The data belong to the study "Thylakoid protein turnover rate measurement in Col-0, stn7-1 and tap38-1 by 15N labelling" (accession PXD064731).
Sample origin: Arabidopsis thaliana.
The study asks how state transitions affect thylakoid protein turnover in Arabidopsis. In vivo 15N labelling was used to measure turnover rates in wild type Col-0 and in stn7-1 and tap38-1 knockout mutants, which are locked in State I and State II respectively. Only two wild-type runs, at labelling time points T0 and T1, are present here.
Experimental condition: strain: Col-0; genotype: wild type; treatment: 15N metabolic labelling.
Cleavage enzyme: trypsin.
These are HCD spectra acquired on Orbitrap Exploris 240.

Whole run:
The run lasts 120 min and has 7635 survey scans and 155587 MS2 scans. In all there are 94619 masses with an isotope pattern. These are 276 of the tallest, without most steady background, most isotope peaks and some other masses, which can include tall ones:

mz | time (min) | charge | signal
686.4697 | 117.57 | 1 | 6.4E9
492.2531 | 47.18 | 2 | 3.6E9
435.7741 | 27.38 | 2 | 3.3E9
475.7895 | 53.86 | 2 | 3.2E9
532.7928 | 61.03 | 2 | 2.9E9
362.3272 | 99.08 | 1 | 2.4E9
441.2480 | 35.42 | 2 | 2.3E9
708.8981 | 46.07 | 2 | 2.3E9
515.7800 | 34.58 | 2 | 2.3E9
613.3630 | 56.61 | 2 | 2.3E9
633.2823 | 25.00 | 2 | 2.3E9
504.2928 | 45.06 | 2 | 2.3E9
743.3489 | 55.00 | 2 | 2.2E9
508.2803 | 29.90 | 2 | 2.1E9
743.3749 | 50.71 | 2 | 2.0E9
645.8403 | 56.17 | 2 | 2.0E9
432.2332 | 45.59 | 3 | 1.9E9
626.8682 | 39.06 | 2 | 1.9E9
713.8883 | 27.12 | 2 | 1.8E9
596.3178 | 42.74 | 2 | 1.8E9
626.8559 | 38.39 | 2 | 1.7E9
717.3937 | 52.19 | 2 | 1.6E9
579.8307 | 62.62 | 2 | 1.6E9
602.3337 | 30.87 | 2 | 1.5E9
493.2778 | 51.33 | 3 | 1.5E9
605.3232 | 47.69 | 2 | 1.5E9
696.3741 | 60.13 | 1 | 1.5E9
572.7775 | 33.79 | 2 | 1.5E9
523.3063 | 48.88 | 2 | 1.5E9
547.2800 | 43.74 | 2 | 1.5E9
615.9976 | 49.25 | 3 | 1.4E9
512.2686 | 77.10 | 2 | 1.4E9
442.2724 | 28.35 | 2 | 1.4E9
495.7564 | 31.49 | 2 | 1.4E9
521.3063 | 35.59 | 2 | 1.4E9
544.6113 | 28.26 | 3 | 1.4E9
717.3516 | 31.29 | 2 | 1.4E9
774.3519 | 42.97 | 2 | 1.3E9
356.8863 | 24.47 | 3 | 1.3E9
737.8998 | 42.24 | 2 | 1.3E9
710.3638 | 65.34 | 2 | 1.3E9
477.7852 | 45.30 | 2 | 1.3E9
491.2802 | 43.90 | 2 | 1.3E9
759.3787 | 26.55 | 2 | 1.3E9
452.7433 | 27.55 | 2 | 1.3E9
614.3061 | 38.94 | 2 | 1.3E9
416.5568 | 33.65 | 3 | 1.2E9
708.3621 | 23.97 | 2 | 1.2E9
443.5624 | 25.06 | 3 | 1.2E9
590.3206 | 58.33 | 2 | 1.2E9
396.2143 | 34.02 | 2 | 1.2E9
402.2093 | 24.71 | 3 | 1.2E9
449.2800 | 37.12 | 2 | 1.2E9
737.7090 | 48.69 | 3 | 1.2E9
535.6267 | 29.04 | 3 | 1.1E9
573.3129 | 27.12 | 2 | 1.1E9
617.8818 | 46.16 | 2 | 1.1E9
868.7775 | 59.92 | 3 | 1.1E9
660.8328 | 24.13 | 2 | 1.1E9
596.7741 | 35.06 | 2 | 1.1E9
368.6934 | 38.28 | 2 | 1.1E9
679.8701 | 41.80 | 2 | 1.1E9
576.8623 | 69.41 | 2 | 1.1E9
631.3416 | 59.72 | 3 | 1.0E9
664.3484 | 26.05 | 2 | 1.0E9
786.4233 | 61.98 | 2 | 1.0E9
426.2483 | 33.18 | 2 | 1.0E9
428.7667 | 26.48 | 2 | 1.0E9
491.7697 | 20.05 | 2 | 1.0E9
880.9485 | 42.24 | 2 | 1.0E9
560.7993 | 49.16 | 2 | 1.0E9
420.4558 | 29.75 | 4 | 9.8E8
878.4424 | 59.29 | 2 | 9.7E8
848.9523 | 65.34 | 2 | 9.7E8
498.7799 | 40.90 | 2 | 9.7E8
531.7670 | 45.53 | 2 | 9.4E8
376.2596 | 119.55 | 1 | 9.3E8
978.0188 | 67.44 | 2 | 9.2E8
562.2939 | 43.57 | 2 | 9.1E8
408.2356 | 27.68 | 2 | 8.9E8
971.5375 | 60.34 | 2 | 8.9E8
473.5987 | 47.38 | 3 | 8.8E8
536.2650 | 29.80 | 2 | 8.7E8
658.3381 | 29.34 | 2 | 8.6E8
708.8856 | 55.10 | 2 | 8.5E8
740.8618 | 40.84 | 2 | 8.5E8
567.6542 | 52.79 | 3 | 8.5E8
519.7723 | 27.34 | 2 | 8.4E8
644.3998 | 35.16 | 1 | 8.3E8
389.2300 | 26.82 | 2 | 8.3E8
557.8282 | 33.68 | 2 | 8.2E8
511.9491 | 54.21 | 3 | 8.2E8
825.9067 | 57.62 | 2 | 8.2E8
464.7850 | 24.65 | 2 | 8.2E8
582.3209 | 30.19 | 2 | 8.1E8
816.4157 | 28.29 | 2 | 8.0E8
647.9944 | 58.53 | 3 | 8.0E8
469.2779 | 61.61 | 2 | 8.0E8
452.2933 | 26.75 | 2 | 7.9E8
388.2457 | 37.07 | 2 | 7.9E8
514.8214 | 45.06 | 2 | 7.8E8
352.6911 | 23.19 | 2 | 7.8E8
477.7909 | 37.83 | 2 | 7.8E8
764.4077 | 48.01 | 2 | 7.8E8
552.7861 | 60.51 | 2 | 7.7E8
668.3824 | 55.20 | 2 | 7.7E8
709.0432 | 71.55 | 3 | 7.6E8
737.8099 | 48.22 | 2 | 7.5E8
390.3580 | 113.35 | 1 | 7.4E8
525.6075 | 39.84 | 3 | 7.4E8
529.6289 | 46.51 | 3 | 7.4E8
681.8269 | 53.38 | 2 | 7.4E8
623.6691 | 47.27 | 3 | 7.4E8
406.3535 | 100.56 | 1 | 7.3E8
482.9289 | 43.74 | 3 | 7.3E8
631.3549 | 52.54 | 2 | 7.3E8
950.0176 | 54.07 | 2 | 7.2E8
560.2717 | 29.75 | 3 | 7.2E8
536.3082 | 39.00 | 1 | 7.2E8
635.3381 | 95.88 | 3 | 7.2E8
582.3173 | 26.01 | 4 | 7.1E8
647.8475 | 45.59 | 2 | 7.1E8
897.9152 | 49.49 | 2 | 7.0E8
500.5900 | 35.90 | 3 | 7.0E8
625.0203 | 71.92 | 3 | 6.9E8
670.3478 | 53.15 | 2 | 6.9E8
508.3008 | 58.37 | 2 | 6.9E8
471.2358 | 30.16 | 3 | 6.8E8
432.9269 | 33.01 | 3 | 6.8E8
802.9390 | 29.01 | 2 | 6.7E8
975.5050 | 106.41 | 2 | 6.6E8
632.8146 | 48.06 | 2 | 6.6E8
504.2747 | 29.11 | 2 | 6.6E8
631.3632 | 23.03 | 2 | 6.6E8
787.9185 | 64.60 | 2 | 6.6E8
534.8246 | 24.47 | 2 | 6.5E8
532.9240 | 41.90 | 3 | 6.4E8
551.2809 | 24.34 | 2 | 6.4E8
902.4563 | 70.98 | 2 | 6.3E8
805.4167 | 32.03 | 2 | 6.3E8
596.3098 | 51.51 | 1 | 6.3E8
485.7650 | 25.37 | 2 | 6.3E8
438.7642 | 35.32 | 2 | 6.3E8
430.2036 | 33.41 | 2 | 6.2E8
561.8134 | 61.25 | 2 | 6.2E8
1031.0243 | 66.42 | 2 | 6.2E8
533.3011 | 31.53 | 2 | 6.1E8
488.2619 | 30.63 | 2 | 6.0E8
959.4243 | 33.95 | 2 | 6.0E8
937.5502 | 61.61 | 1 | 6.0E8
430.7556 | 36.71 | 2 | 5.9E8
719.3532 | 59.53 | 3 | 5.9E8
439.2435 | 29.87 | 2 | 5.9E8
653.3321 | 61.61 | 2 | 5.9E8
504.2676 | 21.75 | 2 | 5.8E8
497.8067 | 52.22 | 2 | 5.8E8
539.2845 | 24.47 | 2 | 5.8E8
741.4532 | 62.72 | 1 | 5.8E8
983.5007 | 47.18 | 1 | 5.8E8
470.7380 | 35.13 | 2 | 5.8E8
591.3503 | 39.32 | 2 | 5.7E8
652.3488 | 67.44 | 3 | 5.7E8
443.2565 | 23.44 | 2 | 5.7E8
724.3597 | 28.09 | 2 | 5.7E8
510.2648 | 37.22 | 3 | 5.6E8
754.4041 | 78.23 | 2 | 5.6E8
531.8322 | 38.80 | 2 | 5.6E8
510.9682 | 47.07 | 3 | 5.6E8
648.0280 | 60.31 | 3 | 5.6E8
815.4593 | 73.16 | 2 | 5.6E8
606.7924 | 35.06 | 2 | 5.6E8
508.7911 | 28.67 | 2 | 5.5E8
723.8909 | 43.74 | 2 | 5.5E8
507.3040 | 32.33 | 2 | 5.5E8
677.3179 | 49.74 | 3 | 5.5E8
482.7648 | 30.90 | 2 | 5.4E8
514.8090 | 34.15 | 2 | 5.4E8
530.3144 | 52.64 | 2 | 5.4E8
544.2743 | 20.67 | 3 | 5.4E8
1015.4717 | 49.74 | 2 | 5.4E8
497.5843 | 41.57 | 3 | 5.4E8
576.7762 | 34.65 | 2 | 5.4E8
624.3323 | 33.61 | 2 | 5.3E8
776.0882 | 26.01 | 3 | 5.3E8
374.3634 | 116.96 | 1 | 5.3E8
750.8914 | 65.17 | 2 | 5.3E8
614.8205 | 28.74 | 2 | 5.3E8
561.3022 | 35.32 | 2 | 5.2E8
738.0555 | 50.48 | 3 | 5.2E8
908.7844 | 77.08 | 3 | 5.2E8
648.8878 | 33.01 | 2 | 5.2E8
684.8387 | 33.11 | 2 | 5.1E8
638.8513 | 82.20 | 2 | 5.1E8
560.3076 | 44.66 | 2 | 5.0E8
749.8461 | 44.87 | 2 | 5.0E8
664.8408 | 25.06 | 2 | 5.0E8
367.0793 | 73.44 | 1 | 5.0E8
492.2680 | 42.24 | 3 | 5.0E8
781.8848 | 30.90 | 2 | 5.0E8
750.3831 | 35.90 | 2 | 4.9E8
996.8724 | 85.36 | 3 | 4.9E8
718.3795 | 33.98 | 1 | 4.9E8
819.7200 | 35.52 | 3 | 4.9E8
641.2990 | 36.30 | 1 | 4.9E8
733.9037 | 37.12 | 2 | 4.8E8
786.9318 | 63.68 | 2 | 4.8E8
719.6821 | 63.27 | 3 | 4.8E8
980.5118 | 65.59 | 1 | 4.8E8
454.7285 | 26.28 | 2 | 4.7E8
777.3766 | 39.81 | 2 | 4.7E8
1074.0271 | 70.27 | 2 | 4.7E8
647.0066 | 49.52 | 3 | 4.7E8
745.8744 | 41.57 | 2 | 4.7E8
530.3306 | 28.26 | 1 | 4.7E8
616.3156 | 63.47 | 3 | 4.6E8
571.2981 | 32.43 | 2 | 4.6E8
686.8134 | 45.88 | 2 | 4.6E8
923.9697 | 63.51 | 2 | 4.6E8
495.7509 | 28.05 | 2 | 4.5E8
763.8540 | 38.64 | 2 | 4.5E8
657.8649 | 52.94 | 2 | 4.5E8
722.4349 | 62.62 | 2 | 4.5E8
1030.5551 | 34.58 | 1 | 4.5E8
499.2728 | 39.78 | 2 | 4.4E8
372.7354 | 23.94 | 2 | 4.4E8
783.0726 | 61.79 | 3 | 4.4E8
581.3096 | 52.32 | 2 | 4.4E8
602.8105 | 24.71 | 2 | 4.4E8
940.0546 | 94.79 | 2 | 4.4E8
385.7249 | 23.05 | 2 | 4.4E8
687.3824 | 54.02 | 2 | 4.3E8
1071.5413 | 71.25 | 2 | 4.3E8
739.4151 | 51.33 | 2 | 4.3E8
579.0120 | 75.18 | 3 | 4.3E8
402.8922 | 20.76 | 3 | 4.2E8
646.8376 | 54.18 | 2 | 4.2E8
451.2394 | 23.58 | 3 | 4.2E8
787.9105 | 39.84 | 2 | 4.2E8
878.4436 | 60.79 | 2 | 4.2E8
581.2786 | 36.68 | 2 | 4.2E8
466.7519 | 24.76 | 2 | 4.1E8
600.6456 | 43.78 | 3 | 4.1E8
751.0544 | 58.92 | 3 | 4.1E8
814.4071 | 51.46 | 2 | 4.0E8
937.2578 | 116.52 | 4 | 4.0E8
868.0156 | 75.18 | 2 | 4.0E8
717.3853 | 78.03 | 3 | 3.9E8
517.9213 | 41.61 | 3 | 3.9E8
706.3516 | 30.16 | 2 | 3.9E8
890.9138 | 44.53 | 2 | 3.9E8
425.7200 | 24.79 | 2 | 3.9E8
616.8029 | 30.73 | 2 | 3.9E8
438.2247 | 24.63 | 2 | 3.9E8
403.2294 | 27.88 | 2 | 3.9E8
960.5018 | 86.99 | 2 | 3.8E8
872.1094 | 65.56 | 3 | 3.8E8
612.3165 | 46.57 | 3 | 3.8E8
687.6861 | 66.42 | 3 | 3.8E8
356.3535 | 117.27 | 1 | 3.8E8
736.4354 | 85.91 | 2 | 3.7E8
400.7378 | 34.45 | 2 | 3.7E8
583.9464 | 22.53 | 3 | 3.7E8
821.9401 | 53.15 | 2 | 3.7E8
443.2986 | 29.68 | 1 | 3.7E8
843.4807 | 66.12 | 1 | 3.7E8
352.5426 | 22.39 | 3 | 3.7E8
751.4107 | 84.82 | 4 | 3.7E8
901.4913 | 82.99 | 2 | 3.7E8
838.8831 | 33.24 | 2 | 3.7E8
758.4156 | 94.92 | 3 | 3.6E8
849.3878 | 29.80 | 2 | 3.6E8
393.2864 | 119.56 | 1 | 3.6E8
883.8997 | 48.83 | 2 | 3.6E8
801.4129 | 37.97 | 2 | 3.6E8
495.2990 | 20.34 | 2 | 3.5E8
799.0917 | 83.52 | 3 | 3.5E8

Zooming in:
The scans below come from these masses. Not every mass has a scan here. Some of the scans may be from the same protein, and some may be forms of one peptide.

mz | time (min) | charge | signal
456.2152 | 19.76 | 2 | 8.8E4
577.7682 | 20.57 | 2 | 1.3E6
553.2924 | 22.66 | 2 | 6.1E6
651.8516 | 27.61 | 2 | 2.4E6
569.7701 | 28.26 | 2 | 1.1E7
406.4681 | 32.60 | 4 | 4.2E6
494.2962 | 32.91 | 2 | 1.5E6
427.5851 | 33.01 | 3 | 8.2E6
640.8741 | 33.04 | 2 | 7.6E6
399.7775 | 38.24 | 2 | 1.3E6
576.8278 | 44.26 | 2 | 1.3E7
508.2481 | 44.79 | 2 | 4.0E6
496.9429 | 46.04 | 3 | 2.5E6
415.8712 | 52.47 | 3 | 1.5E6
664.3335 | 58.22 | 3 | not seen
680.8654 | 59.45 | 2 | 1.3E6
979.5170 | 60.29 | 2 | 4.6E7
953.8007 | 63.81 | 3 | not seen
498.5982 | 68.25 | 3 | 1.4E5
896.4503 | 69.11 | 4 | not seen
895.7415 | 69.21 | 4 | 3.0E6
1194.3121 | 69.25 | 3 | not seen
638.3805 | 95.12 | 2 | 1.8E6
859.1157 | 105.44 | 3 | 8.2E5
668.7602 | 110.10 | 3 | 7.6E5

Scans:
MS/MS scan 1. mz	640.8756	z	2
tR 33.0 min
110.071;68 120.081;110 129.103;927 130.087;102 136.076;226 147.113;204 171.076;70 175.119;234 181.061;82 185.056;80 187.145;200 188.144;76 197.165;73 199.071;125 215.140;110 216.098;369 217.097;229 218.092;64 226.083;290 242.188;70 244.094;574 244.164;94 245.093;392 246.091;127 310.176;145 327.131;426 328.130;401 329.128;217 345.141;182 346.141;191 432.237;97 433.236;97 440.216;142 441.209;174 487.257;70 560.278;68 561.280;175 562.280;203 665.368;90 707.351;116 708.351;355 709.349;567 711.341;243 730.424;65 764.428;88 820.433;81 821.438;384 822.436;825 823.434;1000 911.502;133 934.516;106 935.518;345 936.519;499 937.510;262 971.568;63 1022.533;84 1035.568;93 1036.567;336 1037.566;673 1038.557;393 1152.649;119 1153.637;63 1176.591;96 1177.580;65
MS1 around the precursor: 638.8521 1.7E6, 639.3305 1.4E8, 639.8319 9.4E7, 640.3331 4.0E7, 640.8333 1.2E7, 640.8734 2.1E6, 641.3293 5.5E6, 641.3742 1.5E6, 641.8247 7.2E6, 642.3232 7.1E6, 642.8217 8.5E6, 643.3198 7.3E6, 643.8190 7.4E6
Possible identities:
* KLQFVNLQYK 0.90
Protein: Large ribosomal subunit protein bL28c (RPL28, O22795)
Interpreted peaks:
147.113 → y1
310.176 → y2
665.368 → y5
764.428 → y6
911.502 → y7
1152.649 → y9
242.188 → b2
730.424 → b6
971.568 → b8
129.103 → y1-H2O
130.087 → y1-NH3
1022.533 → y8-NH3
120.081 → imm F
136.076 → imm Y
Probable second peptide in the scan: NETILFEQQR [z=2] - y1 175.119, b2 244.094, b3 345.141, y4 560.278, y5 707.351, y6 820.433

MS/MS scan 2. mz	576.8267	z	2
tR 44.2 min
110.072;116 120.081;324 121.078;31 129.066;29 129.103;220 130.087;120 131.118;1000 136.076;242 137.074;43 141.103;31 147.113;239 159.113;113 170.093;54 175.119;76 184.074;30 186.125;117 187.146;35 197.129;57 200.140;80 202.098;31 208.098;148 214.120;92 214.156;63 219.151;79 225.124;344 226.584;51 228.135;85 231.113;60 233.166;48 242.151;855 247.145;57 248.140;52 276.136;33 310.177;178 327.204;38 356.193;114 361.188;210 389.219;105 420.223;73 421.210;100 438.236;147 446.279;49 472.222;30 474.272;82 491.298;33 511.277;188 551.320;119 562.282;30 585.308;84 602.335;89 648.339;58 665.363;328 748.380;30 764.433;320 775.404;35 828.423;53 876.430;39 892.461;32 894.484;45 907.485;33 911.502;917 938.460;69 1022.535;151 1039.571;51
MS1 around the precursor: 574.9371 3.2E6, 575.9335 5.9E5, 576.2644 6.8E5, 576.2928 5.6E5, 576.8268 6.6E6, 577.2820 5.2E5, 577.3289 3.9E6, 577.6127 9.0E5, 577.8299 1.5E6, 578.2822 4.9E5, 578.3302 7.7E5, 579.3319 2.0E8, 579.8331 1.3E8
Relative to scan 1, the neutral mass is about 128.10 Da lighter. The peaks in common include scan 1's y1, y2, y5, y6 and y7. Shifted by that mass: scan 1's b6 to 602.335 (b5 here).
Possible identities:
* LQFVNLQYK 0.99
Protein: Large ribosomal subunit protein bL28c (RPL28, O22795)
Interpreted peaks:
147.113 → y1
310.177 → y2
438.236 → y3
551.320 → y4
665.363 → y5
764.433 → y6
911.502 → y7
242.151 → b2
389.219 → b3
602.335 → b5
129.103 → y1-H2O
130.087 → y1-NH3
420.223 → y3-H2O
421.210 → y3-NH3
648.339 → y5-NH3
1022.535 → y8-NH3
225.124 → b2-NH3
585.308 → b5-NH3
214.156 → a2
186.125 → internal VN-CO
200.140 → internal NL-CO
214.120 → internal VN
219.151 → internal FV-CO
228.135 → internal NL
247.145 → internal FV
248.140 → internal QF-CO
276.136 → internal QF
327.204 → internal VNL
356.193 → internal NLQ
361.188 → internal FVN
474.272 → internal FVNL
120.081 → imm F
136.076 → imm Y

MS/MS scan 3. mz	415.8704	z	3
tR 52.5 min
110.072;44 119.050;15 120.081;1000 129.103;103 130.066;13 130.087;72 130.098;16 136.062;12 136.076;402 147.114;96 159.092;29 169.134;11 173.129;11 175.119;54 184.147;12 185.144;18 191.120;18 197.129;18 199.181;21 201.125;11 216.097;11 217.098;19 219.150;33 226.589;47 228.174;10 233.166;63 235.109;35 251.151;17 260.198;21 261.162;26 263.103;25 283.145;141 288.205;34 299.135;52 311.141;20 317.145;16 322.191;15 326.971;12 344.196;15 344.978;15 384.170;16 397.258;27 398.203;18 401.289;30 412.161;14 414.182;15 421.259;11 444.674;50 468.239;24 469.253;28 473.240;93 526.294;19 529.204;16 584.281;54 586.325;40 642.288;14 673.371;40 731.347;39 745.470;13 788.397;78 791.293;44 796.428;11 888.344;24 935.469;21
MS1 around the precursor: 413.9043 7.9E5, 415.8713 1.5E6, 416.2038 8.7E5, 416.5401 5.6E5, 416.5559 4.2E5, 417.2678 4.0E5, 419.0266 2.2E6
Possible identities:
* FYFDFEHLK 0.99
Protein: O-fucosyltransferase family protein (AN1_LOCUS7477, A0A654ERU4)
Interpreted peaks:
147.114 → y1
260.198 → y2
397.258 → y3
673.371 → y5
788.397 → y6
935.469 → y7
468.239 → y7^2+
311.141 → b2
129.103 → y1-H2O
130.087 → y1-NH3
283.145 → a2
235.109 → internal FD-CO
251.151 → internal HL
263.103 → internal FD
414.182 → internal FEH
529.204 → internal DFEH
110.072 → imm H
120.081 → imm F
136.076 → imm Y

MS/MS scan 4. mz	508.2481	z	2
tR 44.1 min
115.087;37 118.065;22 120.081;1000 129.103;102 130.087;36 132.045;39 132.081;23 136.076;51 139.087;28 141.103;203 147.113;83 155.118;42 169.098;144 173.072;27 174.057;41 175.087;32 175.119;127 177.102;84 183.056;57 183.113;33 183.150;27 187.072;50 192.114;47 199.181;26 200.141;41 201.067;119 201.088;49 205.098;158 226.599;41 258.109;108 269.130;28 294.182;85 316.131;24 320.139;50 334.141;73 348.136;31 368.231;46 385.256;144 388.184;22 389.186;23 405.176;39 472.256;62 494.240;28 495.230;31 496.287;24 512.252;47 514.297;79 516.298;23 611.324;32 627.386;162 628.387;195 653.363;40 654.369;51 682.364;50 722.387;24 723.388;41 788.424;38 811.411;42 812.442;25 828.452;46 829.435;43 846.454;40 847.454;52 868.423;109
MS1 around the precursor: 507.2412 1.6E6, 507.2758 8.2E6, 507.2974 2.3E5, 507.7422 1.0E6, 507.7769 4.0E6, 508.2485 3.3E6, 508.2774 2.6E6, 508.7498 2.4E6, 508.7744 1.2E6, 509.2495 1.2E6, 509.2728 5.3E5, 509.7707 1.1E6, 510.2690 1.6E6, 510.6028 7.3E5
Possible identities:
* FGEFMEKK 0.90
Protein: Zeaxanthin epoxidase, chloroplastic (AT9943_LOCUS23288, A0A7G2FQ88)
Interpreted peaks:
147.113 → y1
682.364 → y5
811.411 → y6
868.423 → y7
205.098 → b2
334.141 → b3
129.103 → y1-H2O
130.087 → y1-NH3
316.131 → b3-H2O
177.102 → a2
389.186 → internal MEK
120.081 → imm F

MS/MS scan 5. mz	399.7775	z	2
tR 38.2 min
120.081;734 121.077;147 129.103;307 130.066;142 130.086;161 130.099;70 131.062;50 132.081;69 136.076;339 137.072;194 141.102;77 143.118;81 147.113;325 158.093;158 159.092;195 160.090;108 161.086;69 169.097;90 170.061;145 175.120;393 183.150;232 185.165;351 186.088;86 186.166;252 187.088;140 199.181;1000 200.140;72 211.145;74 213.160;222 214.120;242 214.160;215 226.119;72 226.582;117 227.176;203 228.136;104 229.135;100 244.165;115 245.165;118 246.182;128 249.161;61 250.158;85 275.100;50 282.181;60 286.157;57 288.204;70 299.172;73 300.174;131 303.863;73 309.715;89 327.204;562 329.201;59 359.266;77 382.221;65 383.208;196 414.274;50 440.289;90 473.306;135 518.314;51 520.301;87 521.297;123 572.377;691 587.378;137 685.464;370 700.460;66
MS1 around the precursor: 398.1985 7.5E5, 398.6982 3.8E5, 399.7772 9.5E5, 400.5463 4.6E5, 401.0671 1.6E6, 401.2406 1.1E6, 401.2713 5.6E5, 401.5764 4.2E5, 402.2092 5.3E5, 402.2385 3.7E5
Possible identities:
* LLVNLVK 0.90
Protein: Eukaryotic translation initiation factor 4G (EIF4G, Q76E23) (or a close relative)
Interpreted peaks:
147.113 → y1
246.182 → y2
359.266 → y3
473.306 → y4
572.377 → y5
685.464 → y6
227.176 → b2
440.289 → b4
129.103 → y1-H2O
130.086 → y1-NH3
199.181 → a2
327.204 → internal LVN

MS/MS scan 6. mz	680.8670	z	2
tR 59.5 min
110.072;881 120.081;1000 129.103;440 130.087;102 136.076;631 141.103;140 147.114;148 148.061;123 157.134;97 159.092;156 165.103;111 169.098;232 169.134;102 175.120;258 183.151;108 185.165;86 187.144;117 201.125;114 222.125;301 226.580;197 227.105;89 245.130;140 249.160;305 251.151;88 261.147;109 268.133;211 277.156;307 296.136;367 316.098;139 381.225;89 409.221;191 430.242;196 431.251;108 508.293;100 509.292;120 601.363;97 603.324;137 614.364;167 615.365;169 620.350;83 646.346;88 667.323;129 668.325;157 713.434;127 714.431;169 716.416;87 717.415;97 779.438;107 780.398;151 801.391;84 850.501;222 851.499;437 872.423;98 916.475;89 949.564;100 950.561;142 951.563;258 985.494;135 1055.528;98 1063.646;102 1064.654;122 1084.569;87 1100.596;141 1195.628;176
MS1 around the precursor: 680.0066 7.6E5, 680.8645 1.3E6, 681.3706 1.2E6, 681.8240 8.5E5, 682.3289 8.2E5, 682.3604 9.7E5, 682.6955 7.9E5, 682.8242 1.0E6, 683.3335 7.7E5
Possible identities:
* YLVLAYFENTK 0.99
Protein: UPF0496 protein At3g28270 (At3g28270, Q9LHD9)
Interpreted peaks:
147.114 → y1
801.391 → y6
872.423 → y7
985.494 → y8
1084.569 → y9
277.156 → b2
129.103 → y1-H2O
130.087 → y1-NH3
249.160 → a2
120.081 → imm F
136.076 → imm Y

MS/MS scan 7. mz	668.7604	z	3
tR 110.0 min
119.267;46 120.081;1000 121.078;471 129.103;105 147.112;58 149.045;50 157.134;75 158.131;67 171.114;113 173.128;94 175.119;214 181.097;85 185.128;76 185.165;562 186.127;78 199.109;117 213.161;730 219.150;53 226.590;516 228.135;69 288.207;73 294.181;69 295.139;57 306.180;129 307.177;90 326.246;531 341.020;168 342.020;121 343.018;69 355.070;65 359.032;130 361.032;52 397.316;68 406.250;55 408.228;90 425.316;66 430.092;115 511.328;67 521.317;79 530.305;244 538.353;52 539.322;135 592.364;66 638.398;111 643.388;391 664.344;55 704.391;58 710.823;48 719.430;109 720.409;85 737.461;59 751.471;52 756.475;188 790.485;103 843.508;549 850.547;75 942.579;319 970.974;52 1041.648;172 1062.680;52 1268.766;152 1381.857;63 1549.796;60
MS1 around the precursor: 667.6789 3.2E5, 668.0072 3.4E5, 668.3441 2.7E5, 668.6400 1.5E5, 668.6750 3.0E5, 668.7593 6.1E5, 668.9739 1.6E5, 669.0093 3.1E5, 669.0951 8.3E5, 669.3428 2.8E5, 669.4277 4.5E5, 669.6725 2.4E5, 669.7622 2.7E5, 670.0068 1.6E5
Possible identities:
* VILVPTIGGLVVSILNQLR 0.99
Protein: Chloride channel protein CLC-e (CLC-E, Q8GX93)
Interpreted peaks:
175.119 → y1
288.207 → y2
530.305 → y4
643.388 → y5
756.475 → y6
843.508 → y7
942.579 → y8
1041.648 → y9
1268.766 → y12
1381.857 → y13
790.485 → y15^2+
213.161 → b2
326.246 → b3
425.316 → b4
850.547 → b9
1062.680 → b11
185.165 → a2
397.316 → a4
171.114 → internal IG
181.097 → internal PT-H2O
199.109 → internal PT
228.135 → internal LN
539.322 → internal PTIGGL

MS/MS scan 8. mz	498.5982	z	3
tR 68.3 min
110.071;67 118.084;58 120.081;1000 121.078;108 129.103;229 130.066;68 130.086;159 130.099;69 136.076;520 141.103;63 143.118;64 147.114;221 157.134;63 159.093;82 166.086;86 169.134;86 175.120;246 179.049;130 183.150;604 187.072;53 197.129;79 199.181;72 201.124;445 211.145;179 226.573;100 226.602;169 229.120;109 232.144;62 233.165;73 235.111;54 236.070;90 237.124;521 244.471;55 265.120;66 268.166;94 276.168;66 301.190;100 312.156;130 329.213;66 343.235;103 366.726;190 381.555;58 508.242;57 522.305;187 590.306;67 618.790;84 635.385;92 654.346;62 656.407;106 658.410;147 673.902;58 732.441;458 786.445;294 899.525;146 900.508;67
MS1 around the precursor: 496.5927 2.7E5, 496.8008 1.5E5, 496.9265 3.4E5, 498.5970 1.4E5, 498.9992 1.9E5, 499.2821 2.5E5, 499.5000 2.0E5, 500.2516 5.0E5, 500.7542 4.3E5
Possible identities: unknown

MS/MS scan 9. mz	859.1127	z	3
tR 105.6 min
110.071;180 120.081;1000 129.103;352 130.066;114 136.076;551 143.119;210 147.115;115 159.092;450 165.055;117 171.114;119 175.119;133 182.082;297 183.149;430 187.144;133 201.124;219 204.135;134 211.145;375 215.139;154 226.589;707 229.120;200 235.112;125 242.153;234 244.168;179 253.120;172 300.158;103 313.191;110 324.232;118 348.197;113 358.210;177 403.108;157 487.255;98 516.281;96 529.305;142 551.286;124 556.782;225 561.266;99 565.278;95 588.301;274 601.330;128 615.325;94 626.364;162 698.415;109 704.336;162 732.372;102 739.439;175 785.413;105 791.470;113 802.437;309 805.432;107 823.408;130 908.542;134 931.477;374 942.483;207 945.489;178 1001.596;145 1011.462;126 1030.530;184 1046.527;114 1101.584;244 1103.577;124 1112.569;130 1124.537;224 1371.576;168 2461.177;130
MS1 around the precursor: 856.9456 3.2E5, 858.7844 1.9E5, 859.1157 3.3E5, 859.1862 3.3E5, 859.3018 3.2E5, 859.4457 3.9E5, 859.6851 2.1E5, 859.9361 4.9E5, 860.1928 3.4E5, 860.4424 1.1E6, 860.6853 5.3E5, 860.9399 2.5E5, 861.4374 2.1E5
Possible identities: unknown

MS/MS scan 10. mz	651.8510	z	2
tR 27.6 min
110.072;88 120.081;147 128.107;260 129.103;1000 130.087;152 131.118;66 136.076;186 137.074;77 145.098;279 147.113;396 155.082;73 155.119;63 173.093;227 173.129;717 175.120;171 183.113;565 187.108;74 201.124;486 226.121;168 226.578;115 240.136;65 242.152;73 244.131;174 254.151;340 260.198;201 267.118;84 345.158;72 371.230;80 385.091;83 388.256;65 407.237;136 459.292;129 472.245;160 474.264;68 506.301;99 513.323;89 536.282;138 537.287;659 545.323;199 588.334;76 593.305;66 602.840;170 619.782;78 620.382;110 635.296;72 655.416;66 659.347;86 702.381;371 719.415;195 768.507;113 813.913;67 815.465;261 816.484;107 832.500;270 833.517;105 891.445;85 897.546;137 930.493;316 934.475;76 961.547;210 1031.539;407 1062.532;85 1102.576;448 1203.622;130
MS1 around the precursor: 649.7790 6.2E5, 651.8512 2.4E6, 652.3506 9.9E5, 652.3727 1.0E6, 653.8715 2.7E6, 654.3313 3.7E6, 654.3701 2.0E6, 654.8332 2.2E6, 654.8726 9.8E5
Possible identities:
* VTATDINEAQLK 0.99
Protein: S-adenosyl-L-methionine-dependent methyltransferases superfamily protein (At1g55450, F4I0B5)
Interpreted peaks:
147.113 → y1
260.198 → y2
388.256 → y3
459.292 → y4
588.334 → y5
702.381 → y6
815.465 → y7
930.493 → y8
1031.539 → y9
1102.576 → y10
1203.622 → y11
201.124 → b2
129.103 → y1-H2O
130.087 → y1-NH3
371.230 → y3-NH3
593.305 → y11-H2O^2+
183.113 → b2-H2O
254.151 → b3-H2O
173.129 → a2
145.098 → internal TA-CO
155.082 → internal TA-H2O
173.093 → internal TA
242.152 → internal QL

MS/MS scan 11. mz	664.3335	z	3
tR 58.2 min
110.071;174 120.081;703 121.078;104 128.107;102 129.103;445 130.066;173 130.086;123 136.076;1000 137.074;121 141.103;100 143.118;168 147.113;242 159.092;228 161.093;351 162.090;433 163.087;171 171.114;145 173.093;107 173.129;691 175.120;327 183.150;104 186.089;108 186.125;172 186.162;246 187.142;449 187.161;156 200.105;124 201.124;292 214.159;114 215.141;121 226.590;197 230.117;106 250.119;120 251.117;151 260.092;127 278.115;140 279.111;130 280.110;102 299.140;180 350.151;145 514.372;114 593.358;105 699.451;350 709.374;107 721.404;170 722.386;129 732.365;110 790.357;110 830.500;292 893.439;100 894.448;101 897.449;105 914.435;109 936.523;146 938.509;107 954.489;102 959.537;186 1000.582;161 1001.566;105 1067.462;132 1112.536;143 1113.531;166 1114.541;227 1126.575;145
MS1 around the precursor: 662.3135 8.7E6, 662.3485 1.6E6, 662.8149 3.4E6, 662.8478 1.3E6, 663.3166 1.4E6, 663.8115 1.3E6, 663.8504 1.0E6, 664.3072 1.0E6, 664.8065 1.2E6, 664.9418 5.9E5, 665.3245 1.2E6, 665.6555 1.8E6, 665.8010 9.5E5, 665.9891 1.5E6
Possible identities:
* TIENC[Carbamidomethyl]VENAEMGQLLIR as its M+1 isotope 0.85
Protein: UPF0496 protein At3g28270 (At3g28270, Q9LHD9)
Interpreted peaks:
175.120 → y1
514.372 → y4
699.451 → y6
830.500 → y7
959.537 → y8
215.141 → b2
187.142 → a2

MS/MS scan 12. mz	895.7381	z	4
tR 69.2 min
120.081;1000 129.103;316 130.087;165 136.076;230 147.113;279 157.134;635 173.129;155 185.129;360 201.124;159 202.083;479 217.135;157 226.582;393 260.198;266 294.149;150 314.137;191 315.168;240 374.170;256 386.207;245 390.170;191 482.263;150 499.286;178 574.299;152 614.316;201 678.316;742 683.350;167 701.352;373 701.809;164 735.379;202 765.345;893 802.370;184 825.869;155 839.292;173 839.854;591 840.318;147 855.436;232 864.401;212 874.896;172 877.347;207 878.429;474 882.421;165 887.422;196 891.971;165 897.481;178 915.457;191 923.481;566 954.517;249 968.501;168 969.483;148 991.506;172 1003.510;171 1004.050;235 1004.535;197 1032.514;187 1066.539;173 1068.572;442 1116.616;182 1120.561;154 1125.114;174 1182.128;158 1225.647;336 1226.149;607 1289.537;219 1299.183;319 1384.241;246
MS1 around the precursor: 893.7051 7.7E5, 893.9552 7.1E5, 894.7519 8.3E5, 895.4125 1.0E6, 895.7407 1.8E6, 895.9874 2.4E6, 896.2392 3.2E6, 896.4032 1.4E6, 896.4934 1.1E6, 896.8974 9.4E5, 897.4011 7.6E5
Possible identities:
* ALSNINSLGLFSNIEVNPRPDEKNEGGIIVEIK 0.90
Protein: Protein TOC75-3, chloroplastic (TOC75-3, Q9STE8)
Interpreted peaks:
147.113 → y1
260.198 → y2
954.517 → y17^2+
1004.050 → y18^2+
1068.572 → y19^2+
1125.114 → y20^2+
1182.128 → y21^2+
1225.647 → y22^2+
1299.183 → y23^2+
1384.241 → y25^2+
185.129 → b2
386.207 → b4
499.286 → b5
129.103 → y1-H2O
130.087 → y1-NH3
482.263 → b5-NH3
157.134 → a2
315.168 → internal LSN
120.081 → imm F
1226.149 → y22^2+ M+1

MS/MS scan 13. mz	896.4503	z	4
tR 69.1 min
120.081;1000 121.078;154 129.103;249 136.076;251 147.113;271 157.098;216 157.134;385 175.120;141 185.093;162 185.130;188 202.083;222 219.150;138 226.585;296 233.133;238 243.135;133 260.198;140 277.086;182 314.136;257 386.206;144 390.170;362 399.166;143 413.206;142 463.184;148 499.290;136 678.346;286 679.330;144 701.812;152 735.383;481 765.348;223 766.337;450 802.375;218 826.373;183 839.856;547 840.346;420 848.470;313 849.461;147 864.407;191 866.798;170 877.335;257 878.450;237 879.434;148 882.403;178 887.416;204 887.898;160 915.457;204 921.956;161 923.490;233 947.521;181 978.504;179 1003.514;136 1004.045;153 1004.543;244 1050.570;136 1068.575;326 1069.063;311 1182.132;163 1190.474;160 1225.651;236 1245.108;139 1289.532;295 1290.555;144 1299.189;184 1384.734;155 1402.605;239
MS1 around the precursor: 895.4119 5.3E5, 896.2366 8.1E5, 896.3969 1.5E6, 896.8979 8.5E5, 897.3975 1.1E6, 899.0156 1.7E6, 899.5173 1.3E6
Possible identities:
* SPPPVLVLHGHYGGC[Carbamidomethyl]VGDLPSYDAFVLGGPYSVR 0.90
Protein: Protein TOC75-3, chloroplastic (TOC75-3, Q9STE8)
Interpreted peaks:
175.120 → y1
678.346 → y6
735.383 → y7
848.470 → y8
947.521 → y9
185.093 → b2
499.290 → b10^2+
921.956 → b18^2+
978.504 → b19^2+
1245.108 → b24^2+
879.434 → b25^3+
157.098 → a2
413.206 → internal DLPS
463.184 → internal PSYD
120.081 → imm F
136.076 → imm Y

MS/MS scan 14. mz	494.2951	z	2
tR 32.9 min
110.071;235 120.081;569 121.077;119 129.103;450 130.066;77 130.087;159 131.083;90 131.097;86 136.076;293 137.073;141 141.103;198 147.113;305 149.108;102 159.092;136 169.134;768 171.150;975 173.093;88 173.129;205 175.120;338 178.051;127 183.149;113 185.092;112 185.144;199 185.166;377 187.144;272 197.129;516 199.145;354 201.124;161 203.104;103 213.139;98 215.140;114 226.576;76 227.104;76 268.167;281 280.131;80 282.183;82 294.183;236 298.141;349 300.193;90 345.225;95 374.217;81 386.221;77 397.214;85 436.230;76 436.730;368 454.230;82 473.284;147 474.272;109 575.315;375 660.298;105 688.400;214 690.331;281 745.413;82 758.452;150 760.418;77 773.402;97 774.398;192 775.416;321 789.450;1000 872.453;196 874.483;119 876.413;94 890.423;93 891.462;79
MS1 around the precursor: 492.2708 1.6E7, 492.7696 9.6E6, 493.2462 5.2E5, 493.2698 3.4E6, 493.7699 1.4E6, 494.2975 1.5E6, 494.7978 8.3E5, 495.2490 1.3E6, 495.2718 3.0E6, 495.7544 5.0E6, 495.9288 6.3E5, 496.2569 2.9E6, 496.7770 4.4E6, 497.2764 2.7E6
Possible identities:
* VVTLTEIGR 0.99
Protein: Eukaryotic translation initiation factor 4G (EIF4G, Q76E23)
Interpreted peaks:
175.120 → y1
345.225 → y3
474.272 → y4
575.315 → y5
688.400 → y6
789.450 → y7
199.145 → b2
300.193 → b3
386.221 → y7-H2O^2+
282.183 → b3-H2O
171.150 → a2

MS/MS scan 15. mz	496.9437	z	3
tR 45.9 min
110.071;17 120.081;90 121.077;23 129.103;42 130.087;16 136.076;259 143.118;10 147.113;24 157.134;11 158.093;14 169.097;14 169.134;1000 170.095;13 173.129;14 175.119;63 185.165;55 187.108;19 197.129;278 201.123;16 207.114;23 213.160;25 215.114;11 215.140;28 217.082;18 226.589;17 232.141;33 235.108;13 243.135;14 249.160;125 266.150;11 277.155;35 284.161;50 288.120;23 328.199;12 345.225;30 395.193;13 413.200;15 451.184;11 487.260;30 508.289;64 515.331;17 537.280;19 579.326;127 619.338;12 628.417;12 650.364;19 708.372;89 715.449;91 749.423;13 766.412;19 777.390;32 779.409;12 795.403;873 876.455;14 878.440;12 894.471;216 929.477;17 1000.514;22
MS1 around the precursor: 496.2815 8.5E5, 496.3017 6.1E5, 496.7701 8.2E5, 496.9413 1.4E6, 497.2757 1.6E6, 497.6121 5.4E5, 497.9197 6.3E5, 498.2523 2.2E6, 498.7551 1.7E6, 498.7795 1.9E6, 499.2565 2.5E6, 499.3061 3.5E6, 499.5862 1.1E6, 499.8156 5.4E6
Relative to scan 6, this peptide measures about 128.09 Da heavier. Recurring here: scan 6's b2 and y1. Moved by the same mass: that scan's y6 to 929.477 (y7 here), y7 to 1000.514 (y8 here).
Possible identities:
* YLVLAYFENTKK 0.90
Protein: UPF0496 protein At3g28270 (At3g28270, Q9LHD9)
Interpreted peaks:
147.113 → y1
619.338 → y5
766.412 → y6
929.477 → y7
1000.514 → y8
277.155 → b2
129.103 → y1-H2O
130.087 → y1-NH3
249.160 → a2
120.081 → imm F
136.076 → imm Y

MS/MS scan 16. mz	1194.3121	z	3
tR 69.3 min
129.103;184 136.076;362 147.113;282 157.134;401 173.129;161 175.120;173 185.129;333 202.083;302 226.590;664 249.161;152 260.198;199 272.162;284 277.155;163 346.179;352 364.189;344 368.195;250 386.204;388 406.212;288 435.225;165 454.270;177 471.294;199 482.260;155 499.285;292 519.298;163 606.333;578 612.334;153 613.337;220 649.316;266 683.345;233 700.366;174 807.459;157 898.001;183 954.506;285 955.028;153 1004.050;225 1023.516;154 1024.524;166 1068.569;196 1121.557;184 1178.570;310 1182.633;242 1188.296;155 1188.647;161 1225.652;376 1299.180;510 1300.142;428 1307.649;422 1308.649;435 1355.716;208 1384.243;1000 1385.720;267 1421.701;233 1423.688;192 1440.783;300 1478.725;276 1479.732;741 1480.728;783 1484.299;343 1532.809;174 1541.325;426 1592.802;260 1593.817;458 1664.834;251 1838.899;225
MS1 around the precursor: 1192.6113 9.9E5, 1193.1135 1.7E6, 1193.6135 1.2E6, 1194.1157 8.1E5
Possible identities:
* ALSNINSLGLFSNIEVNPRPDEKNEGGIIVEIK as its M+1 isotope 0.90
Protein: Protein TOC75-3, chloroplastic (TOC75-3, Q9STE8)
Interpreted peaks:
147.113 → y1
260.198 → y2
954.506 → y17^2+
1004.050 → y18^2+
1068.569 → y19^2+
1225.652 → y22^2+
1299.180 → y23^2+
1355.716 → y24^2+
1384.243 → y25^2+
1440.783 → y26^2+
1484.299 → y27^2+
1541.325 → y28^2+
185.129 → b2
272.162 → b3
386.204 → b4
499.285 → b5
613.337 → b6
700.366 → b7
129.103 → y1-H2O
1532.809 → y28-NH3^2+
368.195 → b4-H2O
482.260 → b5-NH3
683.345 → b7-NH3
157.134 → a2
471.294 → a5
1188.296 → prec-NH3^3+

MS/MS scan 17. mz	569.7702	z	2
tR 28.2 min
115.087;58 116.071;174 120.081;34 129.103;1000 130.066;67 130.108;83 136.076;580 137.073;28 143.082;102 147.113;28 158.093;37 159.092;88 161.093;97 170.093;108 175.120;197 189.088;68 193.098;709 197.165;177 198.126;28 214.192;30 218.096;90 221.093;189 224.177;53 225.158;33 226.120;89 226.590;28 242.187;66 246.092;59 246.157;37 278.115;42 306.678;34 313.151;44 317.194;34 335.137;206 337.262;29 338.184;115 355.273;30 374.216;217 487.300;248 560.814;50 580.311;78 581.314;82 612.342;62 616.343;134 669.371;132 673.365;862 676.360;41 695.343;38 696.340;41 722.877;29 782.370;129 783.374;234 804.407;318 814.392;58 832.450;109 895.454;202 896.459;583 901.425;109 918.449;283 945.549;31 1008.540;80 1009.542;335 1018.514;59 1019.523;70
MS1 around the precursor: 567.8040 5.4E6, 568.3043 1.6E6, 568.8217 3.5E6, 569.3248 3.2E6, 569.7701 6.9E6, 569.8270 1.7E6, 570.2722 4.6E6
Possible identities:
* GYNMGELGAAR 0.99
Protein: Protein TOC75-3, chloroplastic (TOC75-3, Q9STE8)
Interpreted peaks:
175.120 → y1
246.157 → y2
317.194 → y3
374.216 → y4
487.300 → y5
616.343 → y6
673.365 → y7
804.407 → y8
918.449 → y9
221.093 → b2
335.137 → b3
158.093 → y1-NH3
901.425 → y9-NH3
193.098 → a2
115.087 → internal AA-CO
143.082 → internal AA
218.096 → internal NM-CO
246.092 → internal NM
278.115 → internal YN
136.076 → imm Y
Probable second peptide in the scan: KLLSDLEYR [z=2] - b2 242.187, y2 338.184, b3 355.273, y4 580.311, y5 695.343, y6 782.370, y7 895.454, y8 1008.540

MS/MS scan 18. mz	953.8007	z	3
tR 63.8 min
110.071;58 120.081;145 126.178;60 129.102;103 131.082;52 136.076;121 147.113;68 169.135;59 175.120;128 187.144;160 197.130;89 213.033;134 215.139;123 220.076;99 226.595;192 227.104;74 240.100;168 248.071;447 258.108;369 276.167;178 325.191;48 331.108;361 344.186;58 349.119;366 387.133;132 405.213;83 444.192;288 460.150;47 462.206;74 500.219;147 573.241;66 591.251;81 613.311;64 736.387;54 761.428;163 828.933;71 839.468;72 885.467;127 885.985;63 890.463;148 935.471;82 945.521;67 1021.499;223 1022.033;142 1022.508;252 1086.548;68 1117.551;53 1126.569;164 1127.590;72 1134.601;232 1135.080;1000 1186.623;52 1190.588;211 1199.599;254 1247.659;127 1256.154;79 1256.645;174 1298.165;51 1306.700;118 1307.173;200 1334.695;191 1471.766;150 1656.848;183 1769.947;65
Possible identities:
* SC[Carbamidomethyl]TIEPEC[Carbamidomethyl]IIGQHSILMEGSLVETR 0.99
Protein: Gamma carbonic anhydrase-like 1, mitochondrial (GAMMACAL1, Q9FMV1) (or a close relative)
Interpreted peaks:
175.120 → y1
276.167 → y2
405.213 → y3
761.428 → y7
890.463 → y8
1021.499 → y9
1134.601 → y10
1247.659 → y11
1334.695 → y12
1471.766 → y13
736.387 → y13^2+
1656.848 → y15
828.933 → y15^2+
1769.947 → y16
885.467 → y16^2+
1022.033 → y18^2+
1086.548 → y19^2+
1135.080 → y20^2+
1199.599 → y21^2+
1256.154 → y22^2+
248.071 → b2
349.119 → b3
462.206 → b4
591.251 → b5
344.186 → y6-NH3^2+
1117.551 → y10-NH3
1126.569 → y20-NH3^2+
1190.588 → y21-H2O^2+
1298.165 → y23-NH3^2+
331.108 → b3-H2O
444.192 → b4-H2O
573.241 → b5-H2O
220.076 → a2
187.144 → internal TI-CO
197.130 → internal TI-H2O
215.139 → internal TI
227.104 → internal EP
387.133 → internal PEC[Carbamidomethyl]
500.219 → internal PEC[Carbamidomethyl]I
110.071 → imm H
1022.508 → y9 M+1

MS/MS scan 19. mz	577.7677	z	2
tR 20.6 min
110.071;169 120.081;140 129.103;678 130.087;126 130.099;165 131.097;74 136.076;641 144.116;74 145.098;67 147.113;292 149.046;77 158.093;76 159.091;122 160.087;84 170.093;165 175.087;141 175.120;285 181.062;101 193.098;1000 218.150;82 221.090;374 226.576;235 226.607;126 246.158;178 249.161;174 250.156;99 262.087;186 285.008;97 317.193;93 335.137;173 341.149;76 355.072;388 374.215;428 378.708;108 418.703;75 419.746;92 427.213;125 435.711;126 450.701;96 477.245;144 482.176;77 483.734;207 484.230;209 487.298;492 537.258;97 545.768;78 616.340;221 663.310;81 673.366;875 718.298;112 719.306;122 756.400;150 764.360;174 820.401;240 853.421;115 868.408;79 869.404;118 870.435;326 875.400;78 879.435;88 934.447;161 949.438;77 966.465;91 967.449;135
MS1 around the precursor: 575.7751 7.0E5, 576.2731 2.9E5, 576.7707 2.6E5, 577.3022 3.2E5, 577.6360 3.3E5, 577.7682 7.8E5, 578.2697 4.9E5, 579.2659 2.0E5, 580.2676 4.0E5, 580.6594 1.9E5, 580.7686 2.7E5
Relative to scan 17, this peptide measures about 15.99 Da heavier. The peaks in common include that scan's b3, y1, y2, y3, y4, y5, y6 and y7. Shifted by that mass: scan 17's y8 to 820.401, y9 to 934.447.
Possible identities:
* GYNM[Oxidation]GELGAAR 0.99
Protein: Protein TOC75-3, chloroplastic (TOC75-3, Q9STE8)
Interpreted peaks:
175.120 → y1
246.158 → y2
317.193 → y3
374.215 → y4
487.298 → y5
616.340 → y6
673.366 → y7
820.401 → y8
934.447 → y9
221.090 → b2
335.137 → b3
482.176 → b4
158.093 → y1-NH3
756.400 → y8-CH4SO
193.098 → a2
545.768 → prec-CH4SO^2+
262.087 → internal NM[Oxidation]
136.076 → imm Y

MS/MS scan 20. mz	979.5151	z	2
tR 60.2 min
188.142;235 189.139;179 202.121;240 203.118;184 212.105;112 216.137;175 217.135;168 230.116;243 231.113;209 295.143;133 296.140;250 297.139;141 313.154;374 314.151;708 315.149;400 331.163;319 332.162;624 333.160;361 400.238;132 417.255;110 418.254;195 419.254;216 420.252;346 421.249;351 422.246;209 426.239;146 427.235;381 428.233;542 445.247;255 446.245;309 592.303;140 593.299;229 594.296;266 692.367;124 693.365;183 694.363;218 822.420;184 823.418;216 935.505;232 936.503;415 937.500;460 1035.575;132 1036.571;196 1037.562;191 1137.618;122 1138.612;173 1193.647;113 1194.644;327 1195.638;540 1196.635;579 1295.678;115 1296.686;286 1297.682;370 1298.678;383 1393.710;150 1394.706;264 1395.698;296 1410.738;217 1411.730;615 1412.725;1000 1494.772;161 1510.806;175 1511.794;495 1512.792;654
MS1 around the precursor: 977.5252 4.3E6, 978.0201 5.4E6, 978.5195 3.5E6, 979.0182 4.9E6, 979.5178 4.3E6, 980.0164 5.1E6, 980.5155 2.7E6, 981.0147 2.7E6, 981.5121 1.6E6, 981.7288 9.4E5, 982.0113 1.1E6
Possible identities:
* FDLSHRVVLAPMTRC[Carbamidomethyl]R 0.25
* KYPGVFEIVEEGAYSLR as its M+1 isotope 0.20
The fragments do not clearly separate these candidates.
Interpreted peaks for the first candidate:
592.303 → y4
936.503 → b8-H2O
937.500 → b8-NH3

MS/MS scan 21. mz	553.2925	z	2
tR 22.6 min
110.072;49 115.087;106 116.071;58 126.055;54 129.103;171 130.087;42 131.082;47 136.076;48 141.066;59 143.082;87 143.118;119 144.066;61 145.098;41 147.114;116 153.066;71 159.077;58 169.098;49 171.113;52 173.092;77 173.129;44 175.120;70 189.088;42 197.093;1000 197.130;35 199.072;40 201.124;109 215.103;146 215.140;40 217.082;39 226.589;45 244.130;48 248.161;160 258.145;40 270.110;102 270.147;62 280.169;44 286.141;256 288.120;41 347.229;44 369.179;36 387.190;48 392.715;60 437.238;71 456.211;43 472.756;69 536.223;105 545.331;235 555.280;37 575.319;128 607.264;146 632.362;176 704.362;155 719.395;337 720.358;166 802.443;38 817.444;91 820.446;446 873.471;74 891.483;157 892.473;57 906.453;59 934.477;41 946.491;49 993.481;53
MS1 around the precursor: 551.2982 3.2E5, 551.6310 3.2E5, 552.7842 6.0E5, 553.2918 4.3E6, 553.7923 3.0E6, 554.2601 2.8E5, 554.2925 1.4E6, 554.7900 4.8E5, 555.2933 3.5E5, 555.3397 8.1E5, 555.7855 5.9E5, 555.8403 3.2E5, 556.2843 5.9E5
Possible identities: unknown

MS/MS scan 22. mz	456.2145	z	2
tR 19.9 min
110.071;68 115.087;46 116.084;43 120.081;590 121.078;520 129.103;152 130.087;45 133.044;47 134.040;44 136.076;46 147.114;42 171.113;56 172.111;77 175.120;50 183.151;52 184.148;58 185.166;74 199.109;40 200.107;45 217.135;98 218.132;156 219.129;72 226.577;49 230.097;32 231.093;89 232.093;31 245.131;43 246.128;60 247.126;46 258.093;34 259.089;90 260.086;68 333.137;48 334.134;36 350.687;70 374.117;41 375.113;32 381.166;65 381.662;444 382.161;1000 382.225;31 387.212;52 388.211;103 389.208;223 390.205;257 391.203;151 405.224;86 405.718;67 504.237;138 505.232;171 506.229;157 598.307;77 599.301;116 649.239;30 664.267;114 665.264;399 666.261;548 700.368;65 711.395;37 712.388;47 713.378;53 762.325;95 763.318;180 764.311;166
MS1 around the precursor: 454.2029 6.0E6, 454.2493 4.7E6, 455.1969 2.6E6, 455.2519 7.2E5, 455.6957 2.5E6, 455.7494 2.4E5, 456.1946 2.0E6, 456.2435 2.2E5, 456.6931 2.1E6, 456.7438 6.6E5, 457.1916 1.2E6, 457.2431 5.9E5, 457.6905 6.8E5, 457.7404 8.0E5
Possible identities: no peptide assigned

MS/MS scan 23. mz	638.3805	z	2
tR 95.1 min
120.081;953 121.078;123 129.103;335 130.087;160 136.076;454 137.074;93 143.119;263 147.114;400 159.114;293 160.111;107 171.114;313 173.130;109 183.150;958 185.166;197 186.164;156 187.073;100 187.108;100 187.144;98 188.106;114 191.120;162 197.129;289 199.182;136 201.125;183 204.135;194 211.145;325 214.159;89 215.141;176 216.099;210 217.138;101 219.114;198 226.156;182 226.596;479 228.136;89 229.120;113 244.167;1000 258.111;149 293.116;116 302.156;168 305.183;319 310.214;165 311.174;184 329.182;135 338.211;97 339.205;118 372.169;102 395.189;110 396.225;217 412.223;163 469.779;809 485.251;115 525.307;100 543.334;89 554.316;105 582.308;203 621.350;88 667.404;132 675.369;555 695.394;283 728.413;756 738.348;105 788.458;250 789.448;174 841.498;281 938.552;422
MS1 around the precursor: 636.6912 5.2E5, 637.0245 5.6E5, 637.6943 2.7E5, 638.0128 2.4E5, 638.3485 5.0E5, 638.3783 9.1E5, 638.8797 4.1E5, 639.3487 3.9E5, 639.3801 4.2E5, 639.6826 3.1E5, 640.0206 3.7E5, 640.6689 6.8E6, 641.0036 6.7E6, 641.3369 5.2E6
Possible identities:
* [Gln->pyro-Glu]-QIIPLGQWLPK 0.99
Protein: Gamma carbonic anhydrase-like 1, mitochondrial (GAMMACAL1, Q9FMV1) (or a close relative)
Interpreted peaks:
147.114 → y1
244.167 → y2
543.334 → y4
728.413 → y6
841.498 → y7
938.552 → y8
469.779 → y8^2+
338.211 → b3
129.103 → y1-H2O
130.087 → y1-NH3
226.156 → y2-H2O
197.129 → a2
310.214 → a3
372.169 → internal GQW
396.225 → internal PLGQ
485.251 → internal LGQW
582.308 → internal PLGQW
695.394 → internal PLGQWL

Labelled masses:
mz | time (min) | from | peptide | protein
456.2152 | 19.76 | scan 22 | no label | -
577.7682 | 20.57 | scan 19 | GYNM[Oxidation]GELGAAR | TOC75-3
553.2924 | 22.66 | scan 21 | no label | -
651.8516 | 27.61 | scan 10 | VTATDINEAQLK | S-adenosyl-L-methionine-dependent methyltransferases superfamily protein (F4I0B5)
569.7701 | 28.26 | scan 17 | GYNMGELGAAR | TOC75-3
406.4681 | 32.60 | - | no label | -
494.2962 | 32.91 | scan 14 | VVTLTEIGR | EIF4G
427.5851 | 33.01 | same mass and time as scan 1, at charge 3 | KLQFVNLQYK | RPL28
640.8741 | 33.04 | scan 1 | KLQFVNLQYK | RPL28
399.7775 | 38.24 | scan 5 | LLVNLVK | EIF4G (or a close relative)
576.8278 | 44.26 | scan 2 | LQFVNLQYK | RPL28
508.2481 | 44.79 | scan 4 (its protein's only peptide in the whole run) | FGEFMEKK | Zeaxanthin epoxidase, chloroplastic (A0A7G2FQ88) (rests on one peptide)
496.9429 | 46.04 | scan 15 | YLVLAYFENTKK | At3g28270
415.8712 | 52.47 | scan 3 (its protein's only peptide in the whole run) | FYFDFEHLK | O-fucosyltransferase family protein (A0A654ERU4) (rests on one peptide)
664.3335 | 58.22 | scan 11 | TIENC[Carbamidomethyl]VENAEMGQLLIR as its M+1 isotope | At3g28270
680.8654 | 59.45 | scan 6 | YLVLAYFENTK | At3g28270
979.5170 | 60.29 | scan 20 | FDLSHRVVLAPMTRC[Carbamidomethyl]R (only a guess) | -
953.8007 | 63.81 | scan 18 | SC[Carbamidomethyl]TIEPEC[Carbamidomethyl]IIGQHSILMEGSLVETR | GAMMACAL1 (or a close relative)
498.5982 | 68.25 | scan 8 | no label | -
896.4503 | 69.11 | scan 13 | SPPPVLVLHGHYGGC[Carbamidomethyl]VGDLPSYDAFVLGGPYSVR | TOC75-3
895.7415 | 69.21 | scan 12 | ALSNINSLGLFSNIEVNPRPDEKNEGGIIVEIK | TOC75-3
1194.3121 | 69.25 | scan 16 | ALSNINSLGLFSNIEVNPRPDEKNEGGIIVEIK as its M+1 isotope | TOC75-3
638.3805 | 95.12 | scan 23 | [Gln->pyro-Glu]-QIIPLGQWLPK | GAMMACAL1 (or a close relative)
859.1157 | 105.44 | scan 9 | no label | -
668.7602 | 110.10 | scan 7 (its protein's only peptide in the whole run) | VILVPTIGGLVVSILNQLR | CLC-E (rests on one peptide)

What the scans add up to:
- Scans 1 and 2: 2 peptides of Large ribosomal subunit protein bL28c (RPL28, O22795). These scans cover residues 92-101 of its 143 residues.
- Scans 5 and 14: 2 peptides of Eukaryotic translation initiation factor 4G (EIF4G, Q76E23). These scans cover residues 1598-1604 and 1652-1660 of its 1727 residues. 1 of the peptides could also come from a close relative.
- Scans 6, 11 and 15: 3 peptides of UPF0496 protein At3g28270 (At3g28270, Q9LHD9). These scans cover residues 95-106 and 113-129 of its 374 residues.
- Scans 12, 13, 16, 17 and 19: 3 peptides of Protein TOC75-3, chloroplastic (TOC75-3, Q9STE8). These scans cover residues 412-444 and 691-735 of its 818 residues.
- Scans 18 and 23: 2 peptides of Gamma carbonic anhydrase-like 1, mitochondrial (GAMMACAL1, Q9FMV1). These scans cover residues 57-67 and 149-173 of its 252 residues. Each could also come from a close relative.